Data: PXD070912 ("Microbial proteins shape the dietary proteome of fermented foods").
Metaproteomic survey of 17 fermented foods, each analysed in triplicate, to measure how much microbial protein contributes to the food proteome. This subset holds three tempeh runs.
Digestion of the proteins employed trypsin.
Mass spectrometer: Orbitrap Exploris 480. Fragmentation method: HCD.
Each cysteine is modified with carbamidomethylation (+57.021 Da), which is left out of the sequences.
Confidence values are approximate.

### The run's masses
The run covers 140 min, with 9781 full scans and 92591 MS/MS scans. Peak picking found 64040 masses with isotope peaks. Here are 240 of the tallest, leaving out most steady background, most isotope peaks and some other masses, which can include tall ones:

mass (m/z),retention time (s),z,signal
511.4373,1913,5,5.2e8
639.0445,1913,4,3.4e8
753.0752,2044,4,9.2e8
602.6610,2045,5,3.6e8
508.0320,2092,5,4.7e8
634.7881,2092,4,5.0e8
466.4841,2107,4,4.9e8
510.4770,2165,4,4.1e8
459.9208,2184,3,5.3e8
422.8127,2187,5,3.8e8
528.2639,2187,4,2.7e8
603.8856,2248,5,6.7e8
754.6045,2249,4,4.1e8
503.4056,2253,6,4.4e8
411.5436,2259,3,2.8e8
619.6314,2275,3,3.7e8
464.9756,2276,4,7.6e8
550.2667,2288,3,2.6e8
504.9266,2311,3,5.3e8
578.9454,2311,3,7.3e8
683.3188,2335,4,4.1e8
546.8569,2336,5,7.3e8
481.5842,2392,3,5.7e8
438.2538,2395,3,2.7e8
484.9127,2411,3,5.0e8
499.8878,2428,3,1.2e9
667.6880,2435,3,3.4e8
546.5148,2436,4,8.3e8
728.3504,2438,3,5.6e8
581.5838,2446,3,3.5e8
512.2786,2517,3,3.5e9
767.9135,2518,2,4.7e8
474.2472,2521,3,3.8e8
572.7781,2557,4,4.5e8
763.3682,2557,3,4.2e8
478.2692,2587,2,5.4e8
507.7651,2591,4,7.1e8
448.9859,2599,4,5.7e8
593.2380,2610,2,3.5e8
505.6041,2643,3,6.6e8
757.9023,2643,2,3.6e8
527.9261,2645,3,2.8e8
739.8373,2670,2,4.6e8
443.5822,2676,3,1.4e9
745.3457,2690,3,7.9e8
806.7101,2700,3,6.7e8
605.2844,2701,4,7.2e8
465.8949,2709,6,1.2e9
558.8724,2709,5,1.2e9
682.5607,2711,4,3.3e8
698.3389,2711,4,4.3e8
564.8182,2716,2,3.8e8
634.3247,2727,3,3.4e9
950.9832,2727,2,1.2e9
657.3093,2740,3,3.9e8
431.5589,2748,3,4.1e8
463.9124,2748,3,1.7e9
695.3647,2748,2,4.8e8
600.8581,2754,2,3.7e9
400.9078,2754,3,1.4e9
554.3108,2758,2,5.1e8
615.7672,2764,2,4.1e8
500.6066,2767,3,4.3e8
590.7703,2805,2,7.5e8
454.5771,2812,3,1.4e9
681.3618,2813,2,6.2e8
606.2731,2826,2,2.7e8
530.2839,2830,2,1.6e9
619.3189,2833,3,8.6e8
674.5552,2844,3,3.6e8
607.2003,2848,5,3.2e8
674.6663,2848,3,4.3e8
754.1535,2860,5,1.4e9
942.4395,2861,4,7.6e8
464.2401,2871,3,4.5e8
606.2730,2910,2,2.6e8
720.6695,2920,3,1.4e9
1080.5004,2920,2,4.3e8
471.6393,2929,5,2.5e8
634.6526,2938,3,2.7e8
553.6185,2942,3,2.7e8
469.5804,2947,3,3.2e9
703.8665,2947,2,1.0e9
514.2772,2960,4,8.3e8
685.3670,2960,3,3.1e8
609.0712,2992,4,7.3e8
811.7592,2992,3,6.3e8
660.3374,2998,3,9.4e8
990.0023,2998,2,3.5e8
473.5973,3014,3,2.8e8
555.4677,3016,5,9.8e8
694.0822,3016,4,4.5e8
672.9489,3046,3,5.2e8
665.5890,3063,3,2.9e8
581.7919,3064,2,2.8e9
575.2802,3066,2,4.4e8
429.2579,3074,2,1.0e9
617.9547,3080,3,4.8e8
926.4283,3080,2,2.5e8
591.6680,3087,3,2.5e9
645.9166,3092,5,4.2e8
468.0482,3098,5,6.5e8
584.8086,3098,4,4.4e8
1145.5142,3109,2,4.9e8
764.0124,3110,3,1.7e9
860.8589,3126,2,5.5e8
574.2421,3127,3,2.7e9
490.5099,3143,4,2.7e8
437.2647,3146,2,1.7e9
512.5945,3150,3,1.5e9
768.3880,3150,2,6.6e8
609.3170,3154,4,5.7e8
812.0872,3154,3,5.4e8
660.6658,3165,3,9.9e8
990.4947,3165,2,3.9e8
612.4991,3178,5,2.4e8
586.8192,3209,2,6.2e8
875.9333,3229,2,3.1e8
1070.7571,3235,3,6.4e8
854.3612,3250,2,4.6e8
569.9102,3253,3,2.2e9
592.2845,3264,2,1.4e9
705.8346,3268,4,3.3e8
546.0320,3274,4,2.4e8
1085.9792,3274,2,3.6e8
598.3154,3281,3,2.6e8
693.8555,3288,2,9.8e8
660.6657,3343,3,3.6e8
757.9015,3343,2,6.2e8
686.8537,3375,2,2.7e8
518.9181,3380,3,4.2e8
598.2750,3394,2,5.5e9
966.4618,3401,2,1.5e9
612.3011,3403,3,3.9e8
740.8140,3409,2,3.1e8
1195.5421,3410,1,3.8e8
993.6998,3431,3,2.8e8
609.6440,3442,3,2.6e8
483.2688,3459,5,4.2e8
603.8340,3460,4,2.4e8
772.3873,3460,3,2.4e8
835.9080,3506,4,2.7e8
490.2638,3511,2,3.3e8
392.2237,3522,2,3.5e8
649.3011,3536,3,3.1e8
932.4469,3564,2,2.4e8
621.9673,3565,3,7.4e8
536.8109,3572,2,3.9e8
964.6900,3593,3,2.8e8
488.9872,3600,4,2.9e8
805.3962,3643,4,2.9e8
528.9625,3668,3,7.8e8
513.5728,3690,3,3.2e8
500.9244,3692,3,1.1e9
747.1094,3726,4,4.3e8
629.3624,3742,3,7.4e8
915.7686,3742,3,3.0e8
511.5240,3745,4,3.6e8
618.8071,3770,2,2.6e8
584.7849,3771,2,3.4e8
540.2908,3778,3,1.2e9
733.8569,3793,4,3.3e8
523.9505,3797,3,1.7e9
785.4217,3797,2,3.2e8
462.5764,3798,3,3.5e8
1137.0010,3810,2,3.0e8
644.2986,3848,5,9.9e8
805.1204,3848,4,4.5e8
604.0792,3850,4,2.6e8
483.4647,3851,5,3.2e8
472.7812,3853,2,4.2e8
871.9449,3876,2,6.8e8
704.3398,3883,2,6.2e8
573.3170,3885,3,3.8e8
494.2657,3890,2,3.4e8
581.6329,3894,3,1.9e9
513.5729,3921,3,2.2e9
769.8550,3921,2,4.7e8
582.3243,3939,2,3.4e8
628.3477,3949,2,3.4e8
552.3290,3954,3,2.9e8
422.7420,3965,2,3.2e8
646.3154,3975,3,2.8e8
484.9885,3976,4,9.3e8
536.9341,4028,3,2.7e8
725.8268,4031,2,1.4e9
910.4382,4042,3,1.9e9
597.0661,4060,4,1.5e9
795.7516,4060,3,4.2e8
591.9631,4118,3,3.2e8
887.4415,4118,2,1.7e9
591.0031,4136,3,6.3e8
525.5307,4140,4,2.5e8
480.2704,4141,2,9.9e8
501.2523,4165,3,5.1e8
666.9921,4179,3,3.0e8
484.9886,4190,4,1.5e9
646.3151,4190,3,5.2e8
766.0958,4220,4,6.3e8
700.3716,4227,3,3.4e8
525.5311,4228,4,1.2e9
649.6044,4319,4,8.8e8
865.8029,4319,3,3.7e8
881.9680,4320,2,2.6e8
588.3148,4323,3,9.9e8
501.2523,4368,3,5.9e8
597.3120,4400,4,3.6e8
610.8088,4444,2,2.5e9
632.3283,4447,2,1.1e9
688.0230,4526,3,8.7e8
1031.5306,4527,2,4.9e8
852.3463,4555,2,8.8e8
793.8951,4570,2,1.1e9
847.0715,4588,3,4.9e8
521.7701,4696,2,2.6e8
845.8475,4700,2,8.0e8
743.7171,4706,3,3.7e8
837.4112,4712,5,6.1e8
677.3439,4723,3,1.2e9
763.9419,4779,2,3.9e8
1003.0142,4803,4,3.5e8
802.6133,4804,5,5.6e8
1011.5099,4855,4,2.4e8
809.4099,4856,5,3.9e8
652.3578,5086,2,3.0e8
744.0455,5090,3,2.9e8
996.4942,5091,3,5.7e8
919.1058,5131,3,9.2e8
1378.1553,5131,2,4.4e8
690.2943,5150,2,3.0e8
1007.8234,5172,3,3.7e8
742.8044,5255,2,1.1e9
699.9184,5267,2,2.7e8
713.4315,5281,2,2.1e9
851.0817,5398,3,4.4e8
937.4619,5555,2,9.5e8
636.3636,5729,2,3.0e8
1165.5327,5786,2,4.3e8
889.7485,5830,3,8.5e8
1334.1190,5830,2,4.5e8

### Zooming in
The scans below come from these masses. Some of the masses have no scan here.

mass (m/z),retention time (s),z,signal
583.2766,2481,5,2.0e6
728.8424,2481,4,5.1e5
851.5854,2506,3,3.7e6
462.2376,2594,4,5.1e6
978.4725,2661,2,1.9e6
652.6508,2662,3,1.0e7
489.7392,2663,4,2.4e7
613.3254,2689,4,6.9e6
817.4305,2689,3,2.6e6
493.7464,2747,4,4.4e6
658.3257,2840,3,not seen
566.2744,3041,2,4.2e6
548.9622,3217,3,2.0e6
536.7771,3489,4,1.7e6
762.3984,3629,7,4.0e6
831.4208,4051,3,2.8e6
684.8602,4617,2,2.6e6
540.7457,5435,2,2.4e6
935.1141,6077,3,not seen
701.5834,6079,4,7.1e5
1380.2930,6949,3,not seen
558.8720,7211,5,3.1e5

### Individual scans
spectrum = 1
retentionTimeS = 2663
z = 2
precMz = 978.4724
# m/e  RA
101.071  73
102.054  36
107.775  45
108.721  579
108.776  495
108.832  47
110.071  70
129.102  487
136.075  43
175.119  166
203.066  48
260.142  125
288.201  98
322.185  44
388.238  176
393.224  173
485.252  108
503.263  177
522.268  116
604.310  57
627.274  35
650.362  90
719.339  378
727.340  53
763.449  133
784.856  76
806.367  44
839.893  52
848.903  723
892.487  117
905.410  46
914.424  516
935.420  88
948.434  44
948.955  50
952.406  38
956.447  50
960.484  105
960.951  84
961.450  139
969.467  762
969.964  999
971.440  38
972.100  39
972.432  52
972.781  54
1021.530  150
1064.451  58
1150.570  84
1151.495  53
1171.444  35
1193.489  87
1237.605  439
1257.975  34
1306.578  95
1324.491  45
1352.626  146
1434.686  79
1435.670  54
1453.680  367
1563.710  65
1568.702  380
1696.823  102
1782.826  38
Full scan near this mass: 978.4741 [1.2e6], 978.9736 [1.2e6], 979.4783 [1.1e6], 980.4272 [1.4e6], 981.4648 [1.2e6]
Peptide: KMKDTDSEEELKEAFR
Confidence: 99%
Assigned peaks: 969.964 -> precursor-NH3++ | 969.467 -> precursor-H2O++ | 848.903 -> y14++ | 914.424 -> y15++ | 1237.605 -> y10+ | 1568.702 -> y13+ | 719.339 -> b6+ | 1453.680 -> y12+ | 503.263 -> b4+ | 388.238 -> b3+ | 393.224 -> y3+ | 175.119 -> y1+ | 1021.530 -> y8+ | 1352.626 -> y11+ | 763.449 -> y6+ | 260.142 -> b2+ | 892.487 -> y7+ | 522.268 -> y4+ | 485.252 -> b4-H2O+ | 1306.578 -> b11+ | 650.362 -> y5+ | 935.420 -> b8+ | 1193.489 -> b10+ | 1150.570 -> y9+ | 1434.686 -> b12+ | 784.856 -> y13++ | 1563.710 -> b13+ | 1064.451 -> b9+ | 604.310 -> b5+ | 1435.670 -> y12-H2O+ | 727.340 -> y12++ | 839.893 -> y14-H2O++ | 203.066 -> internal DS | 905.410 -> y15-H2O++ | 806.367 -> b7+ | 322.185 -> y2+ | 102.054 -> imm E

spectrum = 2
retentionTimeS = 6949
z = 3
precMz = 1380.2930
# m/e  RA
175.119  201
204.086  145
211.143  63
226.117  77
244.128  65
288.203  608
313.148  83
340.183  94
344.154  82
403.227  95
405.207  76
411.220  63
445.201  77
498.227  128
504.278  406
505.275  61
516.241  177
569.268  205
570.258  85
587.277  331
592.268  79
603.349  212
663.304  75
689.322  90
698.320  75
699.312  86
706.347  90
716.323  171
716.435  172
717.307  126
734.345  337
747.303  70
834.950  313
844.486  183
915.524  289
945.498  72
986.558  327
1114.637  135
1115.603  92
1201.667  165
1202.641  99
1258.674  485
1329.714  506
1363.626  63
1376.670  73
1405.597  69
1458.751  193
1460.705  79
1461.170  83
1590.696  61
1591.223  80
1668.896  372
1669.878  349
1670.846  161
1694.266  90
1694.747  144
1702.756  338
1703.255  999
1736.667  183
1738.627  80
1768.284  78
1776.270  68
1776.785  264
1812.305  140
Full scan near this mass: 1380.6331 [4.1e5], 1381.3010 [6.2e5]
Peptide: none found

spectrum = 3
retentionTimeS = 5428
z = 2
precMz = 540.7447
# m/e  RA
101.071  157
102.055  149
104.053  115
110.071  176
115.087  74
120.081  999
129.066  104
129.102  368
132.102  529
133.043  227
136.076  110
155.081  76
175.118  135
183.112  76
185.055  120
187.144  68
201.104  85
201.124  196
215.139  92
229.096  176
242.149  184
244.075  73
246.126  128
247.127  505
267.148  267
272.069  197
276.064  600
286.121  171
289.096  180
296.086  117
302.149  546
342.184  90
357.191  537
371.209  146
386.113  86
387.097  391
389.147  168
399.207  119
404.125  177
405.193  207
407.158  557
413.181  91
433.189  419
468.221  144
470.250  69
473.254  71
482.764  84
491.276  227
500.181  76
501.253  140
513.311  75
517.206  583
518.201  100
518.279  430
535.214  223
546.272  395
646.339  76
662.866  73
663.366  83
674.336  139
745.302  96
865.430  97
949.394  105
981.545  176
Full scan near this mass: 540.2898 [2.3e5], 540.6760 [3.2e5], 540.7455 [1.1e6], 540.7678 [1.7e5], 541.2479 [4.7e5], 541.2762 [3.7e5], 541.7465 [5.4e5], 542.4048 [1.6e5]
Peptide: FGPMIQCDL
Confidence: 99%
Assigned peaks: 120.081 -> imm F | 276.064 -> internal CD | 517.206 -> y4-H2O+ | 407.158 -> y3+ | 302.149 -> b3+ | 132.102 -> y1+ | 247.127 -> y2+ | 518.279 -> a5+ | 433.189 -> b4+ | 546.272 -> b5+ | 133.043 -> imm C(cam) | 535.214 -> y4+ | 405.193 -> a4+ | 242.149 -> internal IQ | 289.096 -> internal QC | 404.125 -> internal QCD | 286.121 -> internal GPM | 389.147 -> y3-H2O+ | 101.071 -> imm Q | 674.336 -> b6+ | 399.207 -> internal GPMI | 104.053 -> imm M | 949.394 -> b8+ | 745.302 -> internal PMIQCD | 342.184 -> internal PMI | 155.081 -> internal GP | 646.339 -> a6+

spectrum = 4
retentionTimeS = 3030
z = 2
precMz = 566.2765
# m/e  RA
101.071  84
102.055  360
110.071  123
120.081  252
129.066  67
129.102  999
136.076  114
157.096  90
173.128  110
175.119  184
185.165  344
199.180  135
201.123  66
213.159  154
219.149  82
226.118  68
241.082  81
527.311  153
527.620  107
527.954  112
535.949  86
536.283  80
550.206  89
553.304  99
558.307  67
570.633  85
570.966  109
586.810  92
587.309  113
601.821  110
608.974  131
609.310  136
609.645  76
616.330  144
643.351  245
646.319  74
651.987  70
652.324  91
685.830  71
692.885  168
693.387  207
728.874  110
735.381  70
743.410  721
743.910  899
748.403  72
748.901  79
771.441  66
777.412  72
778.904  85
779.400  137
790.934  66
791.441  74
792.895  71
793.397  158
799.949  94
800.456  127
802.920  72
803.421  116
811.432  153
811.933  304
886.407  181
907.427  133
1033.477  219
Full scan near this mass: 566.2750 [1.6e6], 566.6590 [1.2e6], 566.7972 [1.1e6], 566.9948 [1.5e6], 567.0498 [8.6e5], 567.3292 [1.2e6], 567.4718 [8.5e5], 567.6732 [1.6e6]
Peptide: unidentified

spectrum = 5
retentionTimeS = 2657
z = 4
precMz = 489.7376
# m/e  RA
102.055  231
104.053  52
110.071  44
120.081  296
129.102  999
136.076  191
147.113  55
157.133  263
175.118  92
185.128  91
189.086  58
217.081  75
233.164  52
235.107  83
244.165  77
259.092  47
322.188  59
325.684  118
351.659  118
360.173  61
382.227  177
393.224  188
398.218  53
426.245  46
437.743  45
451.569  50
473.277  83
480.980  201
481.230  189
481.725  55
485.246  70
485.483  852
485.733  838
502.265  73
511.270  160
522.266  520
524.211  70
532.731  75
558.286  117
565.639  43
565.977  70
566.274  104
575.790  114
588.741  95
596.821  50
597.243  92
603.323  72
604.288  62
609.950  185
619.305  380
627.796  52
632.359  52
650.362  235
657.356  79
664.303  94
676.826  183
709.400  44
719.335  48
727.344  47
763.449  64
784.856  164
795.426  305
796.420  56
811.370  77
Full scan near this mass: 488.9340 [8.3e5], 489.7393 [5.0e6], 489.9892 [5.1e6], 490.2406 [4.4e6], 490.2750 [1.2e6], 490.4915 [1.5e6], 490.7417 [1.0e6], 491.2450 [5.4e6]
The same neutral mass as scan 1, at another charge and at about the same time. Recurring here: scan 1's y1+, y2+, y3+, y4+, y5+, y6+, y12++ and y13++.
Peptide: KMKDTDSEEELKEAFR
Confidence: 99%
Assigned peaks: 485.483 -> precursor-NH3++++ | 485.733 -> precursor-NH3++++ isotope | 522.266 -> y4+ | 619.305 -> y10++ | 120.081 -> imm F | 650.362 -> y5+ | 102.055 -> imm E | 393.224 -> y3+ | 609.950 -> y15+++ | 676.826 -> y11++ | 382.227 -> y6++ | 784.856 -> y13++ | 511.270 -> y8++ | 325.684 -> y5++ | 351.659 -> b6-NH3++ | 575.790 -> y9++ | 566.274 -> y14+++ | 588.741 -> b10-NH3++ | 175.118 -> y1+ | 217.081 -> internal DT | 532.731 -> b9++ | 502.265 -> y8-H2O++ | 524.211 -> b9-NH3++ | 763.449 -> y6+ | 360.173 -> b6++ | 322.188 -> y2+ | 189.086 -> internal DT-CO | 104.053 -> imm M | 632.359 -> y5-H2O+ | 719.335 -> b6+ | 259.092 -> internal EE | 727.344 -> y12++ | 437.743 -> y7-H2O++

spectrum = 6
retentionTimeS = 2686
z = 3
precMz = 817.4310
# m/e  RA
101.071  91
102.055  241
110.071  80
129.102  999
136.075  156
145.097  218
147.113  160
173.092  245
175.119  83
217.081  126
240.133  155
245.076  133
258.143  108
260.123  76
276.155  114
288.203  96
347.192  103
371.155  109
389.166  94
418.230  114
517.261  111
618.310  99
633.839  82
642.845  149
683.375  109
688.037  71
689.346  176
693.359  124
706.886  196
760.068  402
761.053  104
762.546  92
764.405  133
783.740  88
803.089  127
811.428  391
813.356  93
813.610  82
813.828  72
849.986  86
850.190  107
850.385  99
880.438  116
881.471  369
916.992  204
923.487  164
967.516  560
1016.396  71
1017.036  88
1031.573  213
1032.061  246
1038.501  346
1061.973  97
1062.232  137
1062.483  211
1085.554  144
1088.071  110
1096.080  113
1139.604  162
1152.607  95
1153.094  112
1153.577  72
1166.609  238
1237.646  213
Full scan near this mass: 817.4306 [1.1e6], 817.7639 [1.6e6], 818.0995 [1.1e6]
Peptide: TASEKTAPVAEKAKDYTLQAAEK
Confidence: 99%
Assigned peaks: 129.102 -> y1-H2O+ | 967.516 -> y18++ | 760.068 -> y21+++ | 811.428 -> precursor-H2O+++ | 881.471 -> y16++ | 1038.501 -> y9+ | 173.092 -> b2+ | 102.055 -> imm E | 1166.609 -> y10+ | 145.097 -> a2+ | 1237.646 -> y11+ | 1031.573 -> y19++ | 916.992 -> y17++ | 706.886 -> b14++ | 689.346 -> b7+ | 923.487 -> y8+ | 1139.604 -> y21++ | 147.113 -> y1+ | 136.075 -> imm Y | 642.845 -> b13++ | 1085.554 -> b11+ | 764.405 -> b15++ | 217.081 -> internal SE | 276.155 -> y2+ | 418.230 -> y4+ | 1096.080 -> y20++ | 517.261 -> b5+ | 1088.071 -> b21++ | 371.155 -> b4-H2O+ | 683.375 -> y12++ | 258.143 -> y2-H2O+ | 347.192 -> y3+ | 618.310 -> b6+ | 1152.607 -> b22++ | 389.166 -> b4+ | 101.071 -> imm Q | 1017.036 -> b19++ | 633.839 -> b13-H2O++ | 260.123 -> b3+

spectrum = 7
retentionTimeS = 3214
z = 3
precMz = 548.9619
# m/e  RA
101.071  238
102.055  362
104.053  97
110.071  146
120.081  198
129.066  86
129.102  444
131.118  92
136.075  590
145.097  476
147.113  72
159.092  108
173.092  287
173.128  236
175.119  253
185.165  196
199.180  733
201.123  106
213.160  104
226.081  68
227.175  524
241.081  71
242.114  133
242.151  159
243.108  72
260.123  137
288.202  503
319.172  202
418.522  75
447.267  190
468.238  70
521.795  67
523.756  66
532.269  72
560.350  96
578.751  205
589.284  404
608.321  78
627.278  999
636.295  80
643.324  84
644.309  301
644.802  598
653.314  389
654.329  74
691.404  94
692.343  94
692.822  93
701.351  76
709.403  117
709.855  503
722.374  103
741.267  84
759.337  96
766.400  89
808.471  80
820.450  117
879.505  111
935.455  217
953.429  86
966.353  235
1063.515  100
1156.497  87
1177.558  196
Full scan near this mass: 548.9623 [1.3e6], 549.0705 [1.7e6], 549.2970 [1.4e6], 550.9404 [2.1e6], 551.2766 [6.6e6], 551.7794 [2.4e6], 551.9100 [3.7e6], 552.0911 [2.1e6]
Peptide: LLIQNQDEMIKSGR
Confidence: 99%
Assigned peaks: 199.180 -> a2+ | 644.802 -> y11-NH3++ | 227.175 -> b2+ | 709.855 -> y12++ | 589.284 -> y10++ | 653.314 -> y11++ | 102.055 -> imm E | 644.309 -> y11-H2O++ | 175.119 -> y1+ | 101.071 -> imm Q | 935.455 -> y8+ | 319.172 -> y3+ | 1177.558 -> y10+ | 447.267 -> y4+ | 242.151 -> internal IQ | 1063.515 -> y9+ | 104.053 -> imm M | 560.350 -> y5+ | 766.400 -> y13++ | 701.351 -> y12-NH3++ | 532.269 -> y9++ | 243.108 -> internal QN | 468.238 -> y8++ | 523.756 -> y9-NH3++

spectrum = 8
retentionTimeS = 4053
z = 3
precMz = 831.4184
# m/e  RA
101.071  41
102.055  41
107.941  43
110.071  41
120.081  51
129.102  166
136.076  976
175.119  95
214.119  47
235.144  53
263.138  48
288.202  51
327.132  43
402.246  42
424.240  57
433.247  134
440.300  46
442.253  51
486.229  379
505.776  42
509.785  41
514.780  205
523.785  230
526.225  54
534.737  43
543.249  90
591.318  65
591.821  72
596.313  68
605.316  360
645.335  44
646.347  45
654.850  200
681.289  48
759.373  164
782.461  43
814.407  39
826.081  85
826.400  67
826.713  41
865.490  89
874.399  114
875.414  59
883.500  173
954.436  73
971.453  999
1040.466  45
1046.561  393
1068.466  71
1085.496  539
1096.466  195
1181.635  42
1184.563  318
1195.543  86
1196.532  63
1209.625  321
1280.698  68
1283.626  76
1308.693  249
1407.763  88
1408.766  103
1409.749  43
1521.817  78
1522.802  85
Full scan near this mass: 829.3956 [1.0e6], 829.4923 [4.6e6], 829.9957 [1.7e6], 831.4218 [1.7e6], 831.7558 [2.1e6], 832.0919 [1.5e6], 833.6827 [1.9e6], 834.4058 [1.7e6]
Peptide: ALRVPSGTTYYVVNPDNNENLR
Confidence: 99%
Assigned peaks: 971.453 -> y8+ | 136.076 -> imm Y | 1085.496 -> y9+ | 1046.561 -> b10+ | 486.229 -> y8++ | 605.316 -> b11++ | 1209.625 -> b11+ | 1184.563 -> y10+ | 1308.693 -> b12+ | 523.785 -> b10++ | 514.780 -> b10-H2O++ | 654.850 -> b12++ | 883.500 -> b9+ | 759.373 -> y6+ | 433.247 -> b9-H2O++ | 874.399 -> y7+ | 1408.766 -> b13+ isotope | 175.119 -> y1+ | 543.249 -> y9++ | 865.490 -> b9-H2O+ | 1407.763 -> b13+ | 1521.817 -> b14+ | 1283.626 -> y11+ | 1068.466 -> y9-NH3+ | 596.313 -> b11-H2O++ | 1280.698 -> a12+ | 235.144 -> internal YV-CO | 442.253 -> b9++ | 288.202 -> y2+ | 263.138 -> internal YV | 214.119 -> internal VN | 440.300 -> b4+ | 645.335 -> y5+ | 327.132 -> internal YY | 534.737 -> y9-NH3++ | 1181.635 -> a11+ | 402.246 -> y3+ | 102.055 -> imm E

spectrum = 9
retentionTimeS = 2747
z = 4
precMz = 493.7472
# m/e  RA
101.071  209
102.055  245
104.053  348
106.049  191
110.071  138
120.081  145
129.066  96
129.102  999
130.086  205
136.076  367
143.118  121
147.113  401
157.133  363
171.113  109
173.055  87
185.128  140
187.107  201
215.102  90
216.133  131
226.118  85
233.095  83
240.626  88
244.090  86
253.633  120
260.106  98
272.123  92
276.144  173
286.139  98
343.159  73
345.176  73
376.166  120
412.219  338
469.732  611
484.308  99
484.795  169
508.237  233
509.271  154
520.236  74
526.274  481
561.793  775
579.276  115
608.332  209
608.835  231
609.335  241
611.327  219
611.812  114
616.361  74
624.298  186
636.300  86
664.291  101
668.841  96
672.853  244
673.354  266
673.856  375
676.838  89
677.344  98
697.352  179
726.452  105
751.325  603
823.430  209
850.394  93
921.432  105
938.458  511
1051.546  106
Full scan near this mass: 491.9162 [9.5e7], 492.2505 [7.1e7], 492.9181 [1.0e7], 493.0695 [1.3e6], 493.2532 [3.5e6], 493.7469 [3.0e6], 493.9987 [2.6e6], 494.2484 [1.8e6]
Peptide: YLHHRGSSIAVNATTGCK
Confidence: 90%
Assigned peaks: 129.102 -> y1-H2O+ | 561.793 -> b10++ | 469.732 -> b8++ | 938.458 -> b8+ | 526.274 -> b9++ | 147.113 -> y1+ | 136.076 -> imm Y | 611.327 -> b11++ | 130.086 -> y1-NH3+ | 110.071 -> imm H | 1051.546 -> b9+
Likely also present: SKEYAGDVALNAKDYAQK (4+), giving 216.133 -> b2+ | 345.176 -> b3+ | 508.237 -> b4+ | 509.271 -> y4+ | 579.276 -> b5+ | 624.298 -> y5+ | 636.300 -> b6+ | 751.325 -> b7+ | 823.430 -> y7+ | 850.394 -> b8+ | 921.432 -> b9+

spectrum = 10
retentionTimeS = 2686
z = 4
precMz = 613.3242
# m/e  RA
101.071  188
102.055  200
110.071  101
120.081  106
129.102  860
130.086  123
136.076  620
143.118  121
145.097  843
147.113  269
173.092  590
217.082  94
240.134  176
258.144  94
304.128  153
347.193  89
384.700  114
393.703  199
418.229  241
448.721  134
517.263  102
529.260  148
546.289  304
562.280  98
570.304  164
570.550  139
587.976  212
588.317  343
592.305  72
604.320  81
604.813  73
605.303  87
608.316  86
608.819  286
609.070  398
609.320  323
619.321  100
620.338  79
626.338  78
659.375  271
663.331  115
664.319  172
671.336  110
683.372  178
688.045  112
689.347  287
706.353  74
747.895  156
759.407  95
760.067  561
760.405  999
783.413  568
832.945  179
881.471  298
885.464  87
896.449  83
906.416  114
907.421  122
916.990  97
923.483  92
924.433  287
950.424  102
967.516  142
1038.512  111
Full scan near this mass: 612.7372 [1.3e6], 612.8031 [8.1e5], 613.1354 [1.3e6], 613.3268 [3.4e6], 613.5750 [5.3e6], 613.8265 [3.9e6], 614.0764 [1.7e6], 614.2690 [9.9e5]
The same neutral mass as scan 6, in a different charge state and at about the same time. Recurring here: scan 6's y4+, y8+, y9+, y12++, y16++, y17++, y18++ and y21+++.
Peptide: TASEKTAPVAEKAKDYTLQAAEK
Confidence: 99%
Assigned peaks: 760.405 -> y21+++ isotope | 129.102 -> y1-H2O+ | 145.097 -> a2+ | 136.076 -> imm Y | 173.092 -> b2+ | 783.413 -> y14++ | 760.067 -> y21+++ | 609.070 -> precursor-NH3++++ | 609.320 -> precursor-NH3++++ isotope | 546.289 -> y5+ | 881.471 -> y16++ | 689.347 -> b7+ | 608.819 -> precursor-H2O++++ | 659.375 -> y6+ | 147.113 -> y1+ | 418.229 -> y4+ | 102.055 -> imm E | 393.703 -> b8++ | 101.071 -> imm Q | 832.945 -> y15++ | 683.372 -> y12++ | 570.304 -> y21++++ | 747.895 -> y13++ | 529.260 -> y5-NH3+ | 967.516 -> y18++ | 570.550 -> y21++++ isotope | 130.086 -> y1-NH3+ | 384.700 -> b8-H2O++ | 688.045 -> y19+++ | 1038.512 -> y9+ | 671.336 -> b7-H2O+ | 517.263 -> b5+ | 619.321 -> y11++ | 916.990 -> y17++ | 258.144 -> y2-H2O+ | 217.082 -> internal SE | 923.483 -> y8+ | 347.193 -> y3+ | 885.464 -> b9+

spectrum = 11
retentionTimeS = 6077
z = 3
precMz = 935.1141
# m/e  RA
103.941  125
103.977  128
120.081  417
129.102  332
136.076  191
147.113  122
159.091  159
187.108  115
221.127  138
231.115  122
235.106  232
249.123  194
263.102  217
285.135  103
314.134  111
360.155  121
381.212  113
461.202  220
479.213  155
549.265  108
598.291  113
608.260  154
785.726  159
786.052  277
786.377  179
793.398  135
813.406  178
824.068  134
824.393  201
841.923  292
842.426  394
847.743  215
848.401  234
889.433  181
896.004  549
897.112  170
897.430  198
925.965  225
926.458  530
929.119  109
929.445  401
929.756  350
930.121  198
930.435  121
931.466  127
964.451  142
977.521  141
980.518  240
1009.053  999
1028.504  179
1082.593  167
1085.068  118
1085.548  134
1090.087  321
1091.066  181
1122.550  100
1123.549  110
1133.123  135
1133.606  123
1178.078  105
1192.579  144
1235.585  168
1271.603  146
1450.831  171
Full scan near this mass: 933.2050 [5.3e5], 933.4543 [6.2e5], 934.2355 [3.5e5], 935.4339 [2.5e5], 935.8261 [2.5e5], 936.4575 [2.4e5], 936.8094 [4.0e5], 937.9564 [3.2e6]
Peptide: DFADGELKDELFCIRFPSIENCK
Confidence: 90%
Assigned peaks: 120.081 -> imm F | 842.426 -> y13++ | 129.102 -> y1-H2O+ | 235.106 -> a2+ | 263.102 -> b2+ | 847.743 -> y21+++ | 1028.504 -> y16++ | 1235.585 -> y20++ | 964.451 -> y15++ | 147.113 -> y1+ | 1178.078 -> y19++

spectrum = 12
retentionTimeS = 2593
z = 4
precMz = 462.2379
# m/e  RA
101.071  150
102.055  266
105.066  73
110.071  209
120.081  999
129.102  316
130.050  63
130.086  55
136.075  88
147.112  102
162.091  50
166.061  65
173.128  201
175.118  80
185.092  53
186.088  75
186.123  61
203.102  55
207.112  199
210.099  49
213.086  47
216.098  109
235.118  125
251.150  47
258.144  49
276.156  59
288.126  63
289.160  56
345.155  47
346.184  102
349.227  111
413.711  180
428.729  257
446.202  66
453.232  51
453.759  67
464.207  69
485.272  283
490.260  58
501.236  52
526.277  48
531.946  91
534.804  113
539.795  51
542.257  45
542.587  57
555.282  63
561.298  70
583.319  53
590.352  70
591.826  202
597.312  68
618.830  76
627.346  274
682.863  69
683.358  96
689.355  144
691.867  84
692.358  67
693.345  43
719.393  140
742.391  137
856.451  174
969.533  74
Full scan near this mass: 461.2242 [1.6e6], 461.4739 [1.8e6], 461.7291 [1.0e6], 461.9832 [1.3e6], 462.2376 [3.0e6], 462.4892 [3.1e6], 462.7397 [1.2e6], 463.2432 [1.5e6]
Peptide: FSQTEANVLHESVKEK
Confidence: 99%
Assigned peaks: 120.081 -> imm F | 129.102 -> y1-H2O+ | 485.272 -> y8++ | 627.346 -> y11++ | 102.055 -> imm E | 428.729 -> y7++ | 110.071 -> imm H | 591.826 -> y10++ | 207.112 -> a2+ | 856.451 -> y7+ | 101.071 -> imm Q | 719.393 -> y6+ | 742.391 -> y13++ | 534.804 -> y9++ | 216.098 -> internal SQ | 147.112 -> y1+ | 683.358 -> y12-NH3++ | 691.867 -> y12++ | 618.830 -> y11-NH3++ | 186.088 -> internal AN | 969.533 -> y8+ | 590.352 -> y5+ | 682.863 -> y12-H2O++ | 446.202 -> b4-H2O+ | 276.156 -> y2+ | 130.086 -> y1-NH3+ | 583.319 -> y10-NH3++ | 258.144 -> y2-H2O+ | 251.150 -> internal LH | 345.155 -> b3-H2O+

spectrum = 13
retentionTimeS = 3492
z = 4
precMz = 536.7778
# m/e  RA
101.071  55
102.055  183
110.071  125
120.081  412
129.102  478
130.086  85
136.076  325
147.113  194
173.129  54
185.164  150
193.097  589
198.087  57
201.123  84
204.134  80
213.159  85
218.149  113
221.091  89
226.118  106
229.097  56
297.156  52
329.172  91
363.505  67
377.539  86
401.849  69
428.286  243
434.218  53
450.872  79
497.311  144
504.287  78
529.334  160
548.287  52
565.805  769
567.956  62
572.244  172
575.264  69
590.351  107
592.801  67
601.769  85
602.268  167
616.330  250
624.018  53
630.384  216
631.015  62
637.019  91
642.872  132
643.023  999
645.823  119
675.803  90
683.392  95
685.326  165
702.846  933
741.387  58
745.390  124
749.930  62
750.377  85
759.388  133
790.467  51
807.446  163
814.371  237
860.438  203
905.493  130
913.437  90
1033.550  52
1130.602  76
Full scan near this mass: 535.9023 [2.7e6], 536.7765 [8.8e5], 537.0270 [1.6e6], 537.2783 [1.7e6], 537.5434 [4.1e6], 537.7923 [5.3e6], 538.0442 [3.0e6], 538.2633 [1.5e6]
Peptide: GTHFEIEVTPQDTVSEVKK
Confidence: 99%
Assigned peaks: 565.805 -> y10++ | 129.102 -> y1-H2O+ | 120.081 -> imm F | 616.330 -> y11++ | 814.371 -> b7+ | 147.113 -> y1+ | 102.055 -> imm E | 572.244 -> b5+ | 685.326 -> b6+ | 905.493 -> y8+ | 110.071 -> imm H | 590.351 -> y5+ | 913.437 -> b8+ | 377.539 -> y10+++ | 130.086 -> y1-NH3+ | 1130.602 -> y10+ | 101.071 -> imm Q | 1033.550 -> y9+ | 790.467 -> y7+

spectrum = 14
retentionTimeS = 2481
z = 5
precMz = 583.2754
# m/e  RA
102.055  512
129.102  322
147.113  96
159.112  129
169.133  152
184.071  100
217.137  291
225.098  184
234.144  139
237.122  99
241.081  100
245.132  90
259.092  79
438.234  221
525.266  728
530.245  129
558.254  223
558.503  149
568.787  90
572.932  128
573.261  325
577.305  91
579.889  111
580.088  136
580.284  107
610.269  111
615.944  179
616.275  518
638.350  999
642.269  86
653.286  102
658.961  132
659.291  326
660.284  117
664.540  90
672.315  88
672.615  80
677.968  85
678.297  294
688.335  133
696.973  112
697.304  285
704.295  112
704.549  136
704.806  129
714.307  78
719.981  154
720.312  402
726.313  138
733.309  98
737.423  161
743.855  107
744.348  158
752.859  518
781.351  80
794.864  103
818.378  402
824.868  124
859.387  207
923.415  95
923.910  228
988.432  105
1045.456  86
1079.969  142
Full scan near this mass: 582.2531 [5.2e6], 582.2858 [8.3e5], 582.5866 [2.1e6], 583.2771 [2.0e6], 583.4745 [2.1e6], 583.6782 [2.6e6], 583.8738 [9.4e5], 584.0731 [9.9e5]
Peptide: SHGGRKQGQHQQEEEEEGGSVLSGFSK
Confidence: 90%
Assigned peaks: 638.350 -> y6+ | 525.266 -> y5+ | 102.055 -> imm E | 129.102 -> y1-H2O+ | 438.234 -> y4+ | 225.098 -> b2+ | 615.944 -> b16+++ | 737.423 -> y7+ | 1079.969 -> b20-NH3++ | 234.144 -> y2+ | 658.961 -> b17+++ | 572.932 -> b15+++ | 696.973 -> b19+++ | 147.113 -> y1+ | 923.415 -> b16++ | 677.968 -> b18+++

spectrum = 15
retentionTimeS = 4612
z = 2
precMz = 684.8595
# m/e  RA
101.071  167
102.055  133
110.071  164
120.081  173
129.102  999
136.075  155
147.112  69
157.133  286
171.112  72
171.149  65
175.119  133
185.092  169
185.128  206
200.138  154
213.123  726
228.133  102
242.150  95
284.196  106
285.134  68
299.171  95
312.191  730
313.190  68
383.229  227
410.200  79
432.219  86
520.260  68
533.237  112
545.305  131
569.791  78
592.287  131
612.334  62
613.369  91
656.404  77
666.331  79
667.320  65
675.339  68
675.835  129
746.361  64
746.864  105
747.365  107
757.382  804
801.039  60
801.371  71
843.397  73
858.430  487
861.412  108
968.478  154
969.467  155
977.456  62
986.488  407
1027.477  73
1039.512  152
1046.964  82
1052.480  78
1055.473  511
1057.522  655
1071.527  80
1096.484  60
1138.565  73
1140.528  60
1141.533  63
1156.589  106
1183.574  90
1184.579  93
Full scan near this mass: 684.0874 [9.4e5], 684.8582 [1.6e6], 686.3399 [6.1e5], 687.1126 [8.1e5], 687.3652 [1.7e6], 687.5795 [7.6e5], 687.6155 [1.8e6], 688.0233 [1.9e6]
Peptide: [+42.0106]-AVVAQTPDIAGER
Confidence: 99%
Assigned peaks: 757.382 -> y7+ | 312.191 -> b3+ | 213.123 -> b2+ | 1057.522 -> y10+ | 858.430 -> y8+ | 986.488 -> y9+ | 383.229 -> b4+ | 185.128 -> a2+ | 101.071 -> imm Q | 969.467 -> y9-NH3+ | 968.478 -> y9-H2O+ | 1039.512 -> y10-H2O+ | 102.055 -> imm E | 175.119 -> y1+ | 545.305 -> y5+ | 284.196 -> a3+ | 1156.589 -> y11+ | 299.171 -> internal VAQ | 242.150 -> internal IAG | 432.219 -> y4+ | 569.791 -> y11-H2O++ | 171.112 -> internal VA | 520.260 -> y10-H2O++ | 612.334 -> b6+

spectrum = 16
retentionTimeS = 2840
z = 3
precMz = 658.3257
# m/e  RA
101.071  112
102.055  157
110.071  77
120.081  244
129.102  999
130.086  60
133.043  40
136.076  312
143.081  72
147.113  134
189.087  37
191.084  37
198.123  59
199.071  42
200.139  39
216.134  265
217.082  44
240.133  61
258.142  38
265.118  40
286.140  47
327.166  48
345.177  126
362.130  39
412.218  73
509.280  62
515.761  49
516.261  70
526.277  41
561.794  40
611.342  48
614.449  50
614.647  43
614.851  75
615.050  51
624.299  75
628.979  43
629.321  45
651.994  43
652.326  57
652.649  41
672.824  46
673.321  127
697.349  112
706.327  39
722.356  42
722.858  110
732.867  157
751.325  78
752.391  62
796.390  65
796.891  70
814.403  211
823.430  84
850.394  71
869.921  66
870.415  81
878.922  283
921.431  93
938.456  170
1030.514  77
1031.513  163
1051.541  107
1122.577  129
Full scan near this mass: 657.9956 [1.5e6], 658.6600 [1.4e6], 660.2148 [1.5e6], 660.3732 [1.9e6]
Peptide: YLHHRGSSIAVNATTGCK with an M+1 precursor
Confidence: 50%
Alternatives: YLHHRGSSIAVN[+0.9840]ATTGCK (10%)
Either deamidation, or the instrument picked a heavier isotope.
Assigned peaks (best match): 129.102 -> y1-H2O+ | 136.076 -> imm Y | 938.456 -> b8+ | 147.113 -> y1+ | 1122.577 -> b10+ | 345.177 -> internal GSSI | 1051.541 -> b9+ | 921.431 -> y9+ | 110.071 -> imm H | 624.299 -> y13-H2O++ | 796.891 -> b15-NH3++ isotope | 796.390 -> b15-NH3++ | 130.086 -> y1-NH3+ | 652.326 -> precursor-NH3+++ | 651.994 -> precursor-H2O+++ | 526.277 -> b9++ | 561.794 -> b10++ | 133.043 -> imm C(cam)

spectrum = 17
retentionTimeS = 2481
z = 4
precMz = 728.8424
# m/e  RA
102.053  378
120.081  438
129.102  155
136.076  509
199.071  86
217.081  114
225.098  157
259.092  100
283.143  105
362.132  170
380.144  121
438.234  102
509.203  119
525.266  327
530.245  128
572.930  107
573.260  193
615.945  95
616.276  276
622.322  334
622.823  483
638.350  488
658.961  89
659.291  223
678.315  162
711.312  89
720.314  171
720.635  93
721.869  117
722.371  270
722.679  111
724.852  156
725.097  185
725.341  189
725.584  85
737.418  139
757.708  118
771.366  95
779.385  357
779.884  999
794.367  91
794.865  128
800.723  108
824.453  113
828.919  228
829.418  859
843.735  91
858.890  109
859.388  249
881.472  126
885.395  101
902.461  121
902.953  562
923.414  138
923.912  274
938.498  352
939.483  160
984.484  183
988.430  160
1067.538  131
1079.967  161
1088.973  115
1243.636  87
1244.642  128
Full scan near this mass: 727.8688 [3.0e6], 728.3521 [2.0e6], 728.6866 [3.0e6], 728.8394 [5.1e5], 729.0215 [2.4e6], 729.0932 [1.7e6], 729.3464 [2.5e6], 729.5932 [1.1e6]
The same neutral mass as scan 14, in a different charge state and at about the same time. Shared peaks include scan 14's b15+++, b16++, b16+++, b17+++, y4+, y5+, y6+ and y7+.
Peptide: SHGGRKQGQHQQEEEEEGGSVLSGFSK
Confidence: 90%
Assigned peaks: 638.350 -> y6+ | 120.081 -> imm F | 102.053 -> imm E | 938.498 -> y10+ | 525.266 -> y5+ | 923.912 -> b16++ isotope | 573.260 -> b15+++ isotope | 1079.967 -> b20-NH3++ | 225.098 -> b2+ | 129.102 -> y1-H2O+ | 737.418 -> y7+ | 923.414 -> b16++ | 1067.538 -> y11+ | 794.865 -> b14++ isotope | 881.472 -> y9+ | 824.453 -> y8+ | 858.890 -> b15++ | 572.930 -> b15+++ | 438.234 -> y4+ | 615.945 -> b16+++ | 794.367 -> b14++ | 658.961 -> b17+++

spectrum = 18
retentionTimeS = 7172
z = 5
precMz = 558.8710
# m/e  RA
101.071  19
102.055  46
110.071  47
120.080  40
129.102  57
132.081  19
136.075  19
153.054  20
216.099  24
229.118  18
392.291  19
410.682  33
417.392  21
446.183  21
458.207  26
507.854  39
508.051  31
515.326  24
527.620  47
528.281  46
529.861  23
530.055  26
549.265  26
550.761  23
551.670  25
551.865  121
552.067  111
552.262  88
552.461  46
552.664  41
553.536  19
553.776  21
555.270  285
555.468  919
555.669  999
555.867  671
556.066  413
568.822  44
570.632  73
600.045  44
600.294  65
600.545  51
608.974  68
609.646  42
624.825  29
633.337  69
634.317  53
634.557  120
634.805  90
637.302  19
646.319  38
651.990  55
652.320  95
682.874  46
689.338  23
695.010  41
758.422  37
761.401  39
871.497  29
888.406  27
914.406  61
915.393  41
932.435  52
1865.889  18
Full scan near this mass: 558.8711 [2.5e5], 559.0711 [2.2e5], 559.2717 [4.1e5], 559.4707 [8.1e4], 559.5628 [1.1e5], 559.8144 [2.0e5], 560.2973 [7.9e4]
Peptide: TTIFEQRMGNIDNAVPFFGDEFNK
Confidence: 15%
Alternatives: TTLFEQRMGNIDNAVPFFGDEFNK (15%)
I/L variants: identical fragment masses.
Assigned peaks (best match): 555.669 -> precursor-NH3^5 isotope | 555.468 -> precursor-NH3^5 | 555.867 -> precursor-NH3^5 2nd isotope | 556.066 -> precursor-NH3^5 3rd isotope | 555.270 -> precursor-H2O^5 | 600.294 -> y10++ | 129.102 -> y1-H2O+ | 102.055 -> imm E | 120.080 -> imm F | 646.319 -> b11++ | 550.761 -> y9++ | 101.071 -> imm Q

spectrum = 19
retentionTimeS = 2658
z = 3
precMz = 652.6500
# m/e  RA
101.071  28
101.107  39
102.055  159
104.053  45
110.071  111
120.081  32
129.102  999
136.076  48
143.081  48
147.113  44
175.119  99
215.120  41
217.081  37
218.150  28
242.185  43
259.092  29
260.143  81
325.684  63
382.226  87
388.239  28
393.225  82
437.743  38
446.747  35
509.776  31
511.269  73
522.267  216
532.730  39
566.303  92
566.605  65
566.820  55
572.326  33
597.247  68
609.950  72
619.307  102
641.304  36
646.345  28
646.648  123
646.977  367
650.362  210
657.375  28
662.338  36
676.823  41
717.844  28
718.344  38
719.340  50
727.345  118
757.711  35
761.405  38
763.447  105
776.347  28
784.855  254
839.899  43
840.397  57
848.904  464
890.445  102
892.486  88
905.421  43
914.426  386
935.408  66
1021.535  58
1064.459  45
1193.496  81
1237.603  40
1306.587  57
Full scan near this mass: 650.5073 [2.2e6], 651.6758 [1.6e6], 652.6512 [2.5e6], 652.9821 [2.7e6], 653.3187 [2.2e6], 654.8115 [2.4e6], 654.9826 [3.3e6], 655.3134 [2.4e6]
The same neutral mass as scan 1, at another charge and at about the same time. Recurring here: scan 1's y6+, y7+, y8+, y10+, y12++, y13++, y14++ and y15++.
Peptide: KMKDTDSEEELKEAFR
Confidence: 99%
Assigned peaks: 848.904 -> y14++ | 914.426 -> y15++ | 646.977 -> precursor-NH3+++ | 784.855 -> y13++ | 522.267 -> y4+ | 650.362 -> y5+ | 102.055 -> imm E | 646.648 -> precursor-H2O+++ | 727.345 -> y12++ | 763.447 -> y6+ | 619.307 -> y10++ | 175.119 -> y1+ | 892.486 -> y7+ | 382.226 -> y6++ | 393.225 -> y3+ | 1193.496 -> b10+ | 260.143 -> b2+ | 511.269 -> y8++ | 609.950 -> y15+++ | 597.247 -> b10++ | 935.408 -> b8+ | 325.684 -> y5++ | 1021.535 -> y8+ | 840.397 -> y14-NH3++ | 1306.587 -> b11+ | 719.340 -> b6+ | 1064.459 -> b9+ | 104.053 -> imm M | 242.185 -> internal LK | 905.421 -> y15-H2O++ | 839.899 -> y14-H2O++ | 676.823 -> y11++ | 1237.603 -> y10+ | 532.730 -> b9++ | 101.107 -> a1+ | 437.743 -> y7-H2O++ | 718.344 -> y12-H2O++ | 217.081 -> internal DT | 446.747 -> y7++ | 120.081 -> imm F | 259.092 -> internal EE | 388.239 -> b3+ | 717.844 -> b12++ | 776.347 -> y13-NH3++

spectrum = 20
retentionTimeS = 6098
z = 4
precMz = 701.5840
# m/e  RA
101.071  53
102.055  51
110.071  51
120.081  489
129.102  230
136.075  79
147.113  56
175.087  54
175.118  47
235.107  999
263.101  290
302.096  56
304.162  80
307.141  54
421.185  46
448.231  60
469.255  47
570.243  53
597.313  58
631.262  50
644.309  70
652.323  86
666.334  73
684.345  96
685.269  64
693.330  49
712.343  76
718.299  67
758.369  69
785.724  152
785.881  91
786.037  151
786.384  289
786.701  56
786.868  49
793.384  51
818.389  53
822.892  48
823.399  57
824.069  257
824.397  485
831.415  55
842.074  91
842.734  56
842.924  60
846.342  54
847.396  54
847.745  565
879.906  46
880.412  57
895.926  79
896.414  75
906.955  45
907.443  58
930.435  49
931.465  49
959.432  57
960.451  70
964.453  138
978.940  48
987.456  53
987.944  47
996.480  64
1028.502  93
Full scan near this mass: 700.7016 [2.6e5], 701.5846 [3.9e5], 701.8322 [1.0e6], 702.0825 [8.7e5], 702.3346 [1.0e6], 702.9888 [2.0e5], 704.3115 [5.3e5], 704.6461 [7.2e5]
The same neutral mass as scan 11, in a different charge state and at about the same time. Shared peaks include that scan's b2+, y1+, y15++, y16++ and y21+++.
Peptide: DFADGELKDELFCIRFPSIENCK
Confidence: 99%
Assigned peaks: 235.107 -> a2+ | 847.745 -> y21+++ | 120.081 -> imm F | 824.397 -> y20+++ isotope | 263.101 -> b2+ | 824.069 -> y20+++ | 129.102 -> y1-H2O+ | 785.724 -> y19+++ | 964.453 -> y15++ | 1028.502 -> y16++ | 785.881 -> y12++ | 712.343 -> y11++ | 896.414 -> b15-H2O++ | 302.096 -> internal DGE | 147.113 -> y1+ | 307.141 -> y2+ | 847.396 -> y7+ | 102.055 -> imm E | 421.185 -> y3+ | 906.955 -> y14++
Likely also present: HFLAQSFNTNEDIAEKLQSPDDER (4+), giving 175.118 -> y1+ | 304.162 -> y2+ | 469.255 -> b4+ | 597.313 -> b5+ | 684.345 -> b6+ | 718.299 -> y6+ | 831.415 -> b7+

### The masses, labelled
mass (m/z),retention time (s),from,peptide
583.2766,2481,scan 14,SHGGRKQGQHQQEEEEEGGSVLSGFSK
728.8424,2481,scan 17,SHGGRKQGQHQQEEEEEGGSVLSGFSK
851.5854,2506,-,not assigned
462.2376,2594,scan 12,FSQTEANVLHESVKEK
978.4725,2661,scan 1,KMKDTDSEEELKEAFR
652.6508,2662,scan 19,KMKDTDSEEELKEAFR
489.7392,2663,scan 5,KMKDTDSEEELKEAFR
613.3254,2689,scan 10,TASEKTAPVAEKAKDYTLQAAEK
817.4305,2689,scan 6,TASEKTAPVAEKAKDYTLQAAEK
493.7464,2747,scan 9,YLHHRGSSIAVNATTGCK
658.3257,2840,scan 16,YLHHRGSSIAVNATTGCK with an M+1 precursor (only a guess)
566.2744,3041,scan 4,not assigned
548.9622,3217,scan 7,LLIQNQDEMIKSGR
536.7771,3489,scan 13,GTHFEIEVTPQDTVSEVKK
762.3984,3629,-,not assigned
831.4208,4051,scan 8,ALRVPSGTTYYVVNPDNNENLR
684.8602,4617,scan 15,[+42.0106]-AVVAQTPDIAGER
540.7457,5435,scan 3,FGPMIQCDL
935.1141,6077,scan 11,DFADGELKDELFCIRFPSIENCK
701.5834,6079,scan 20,DFADGELKDELFCIRFPSIENCK
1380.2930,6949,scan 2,not assigned
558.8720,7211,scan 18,TTIFEQRMGNIDNAVPFFGDEFNK (only a guess)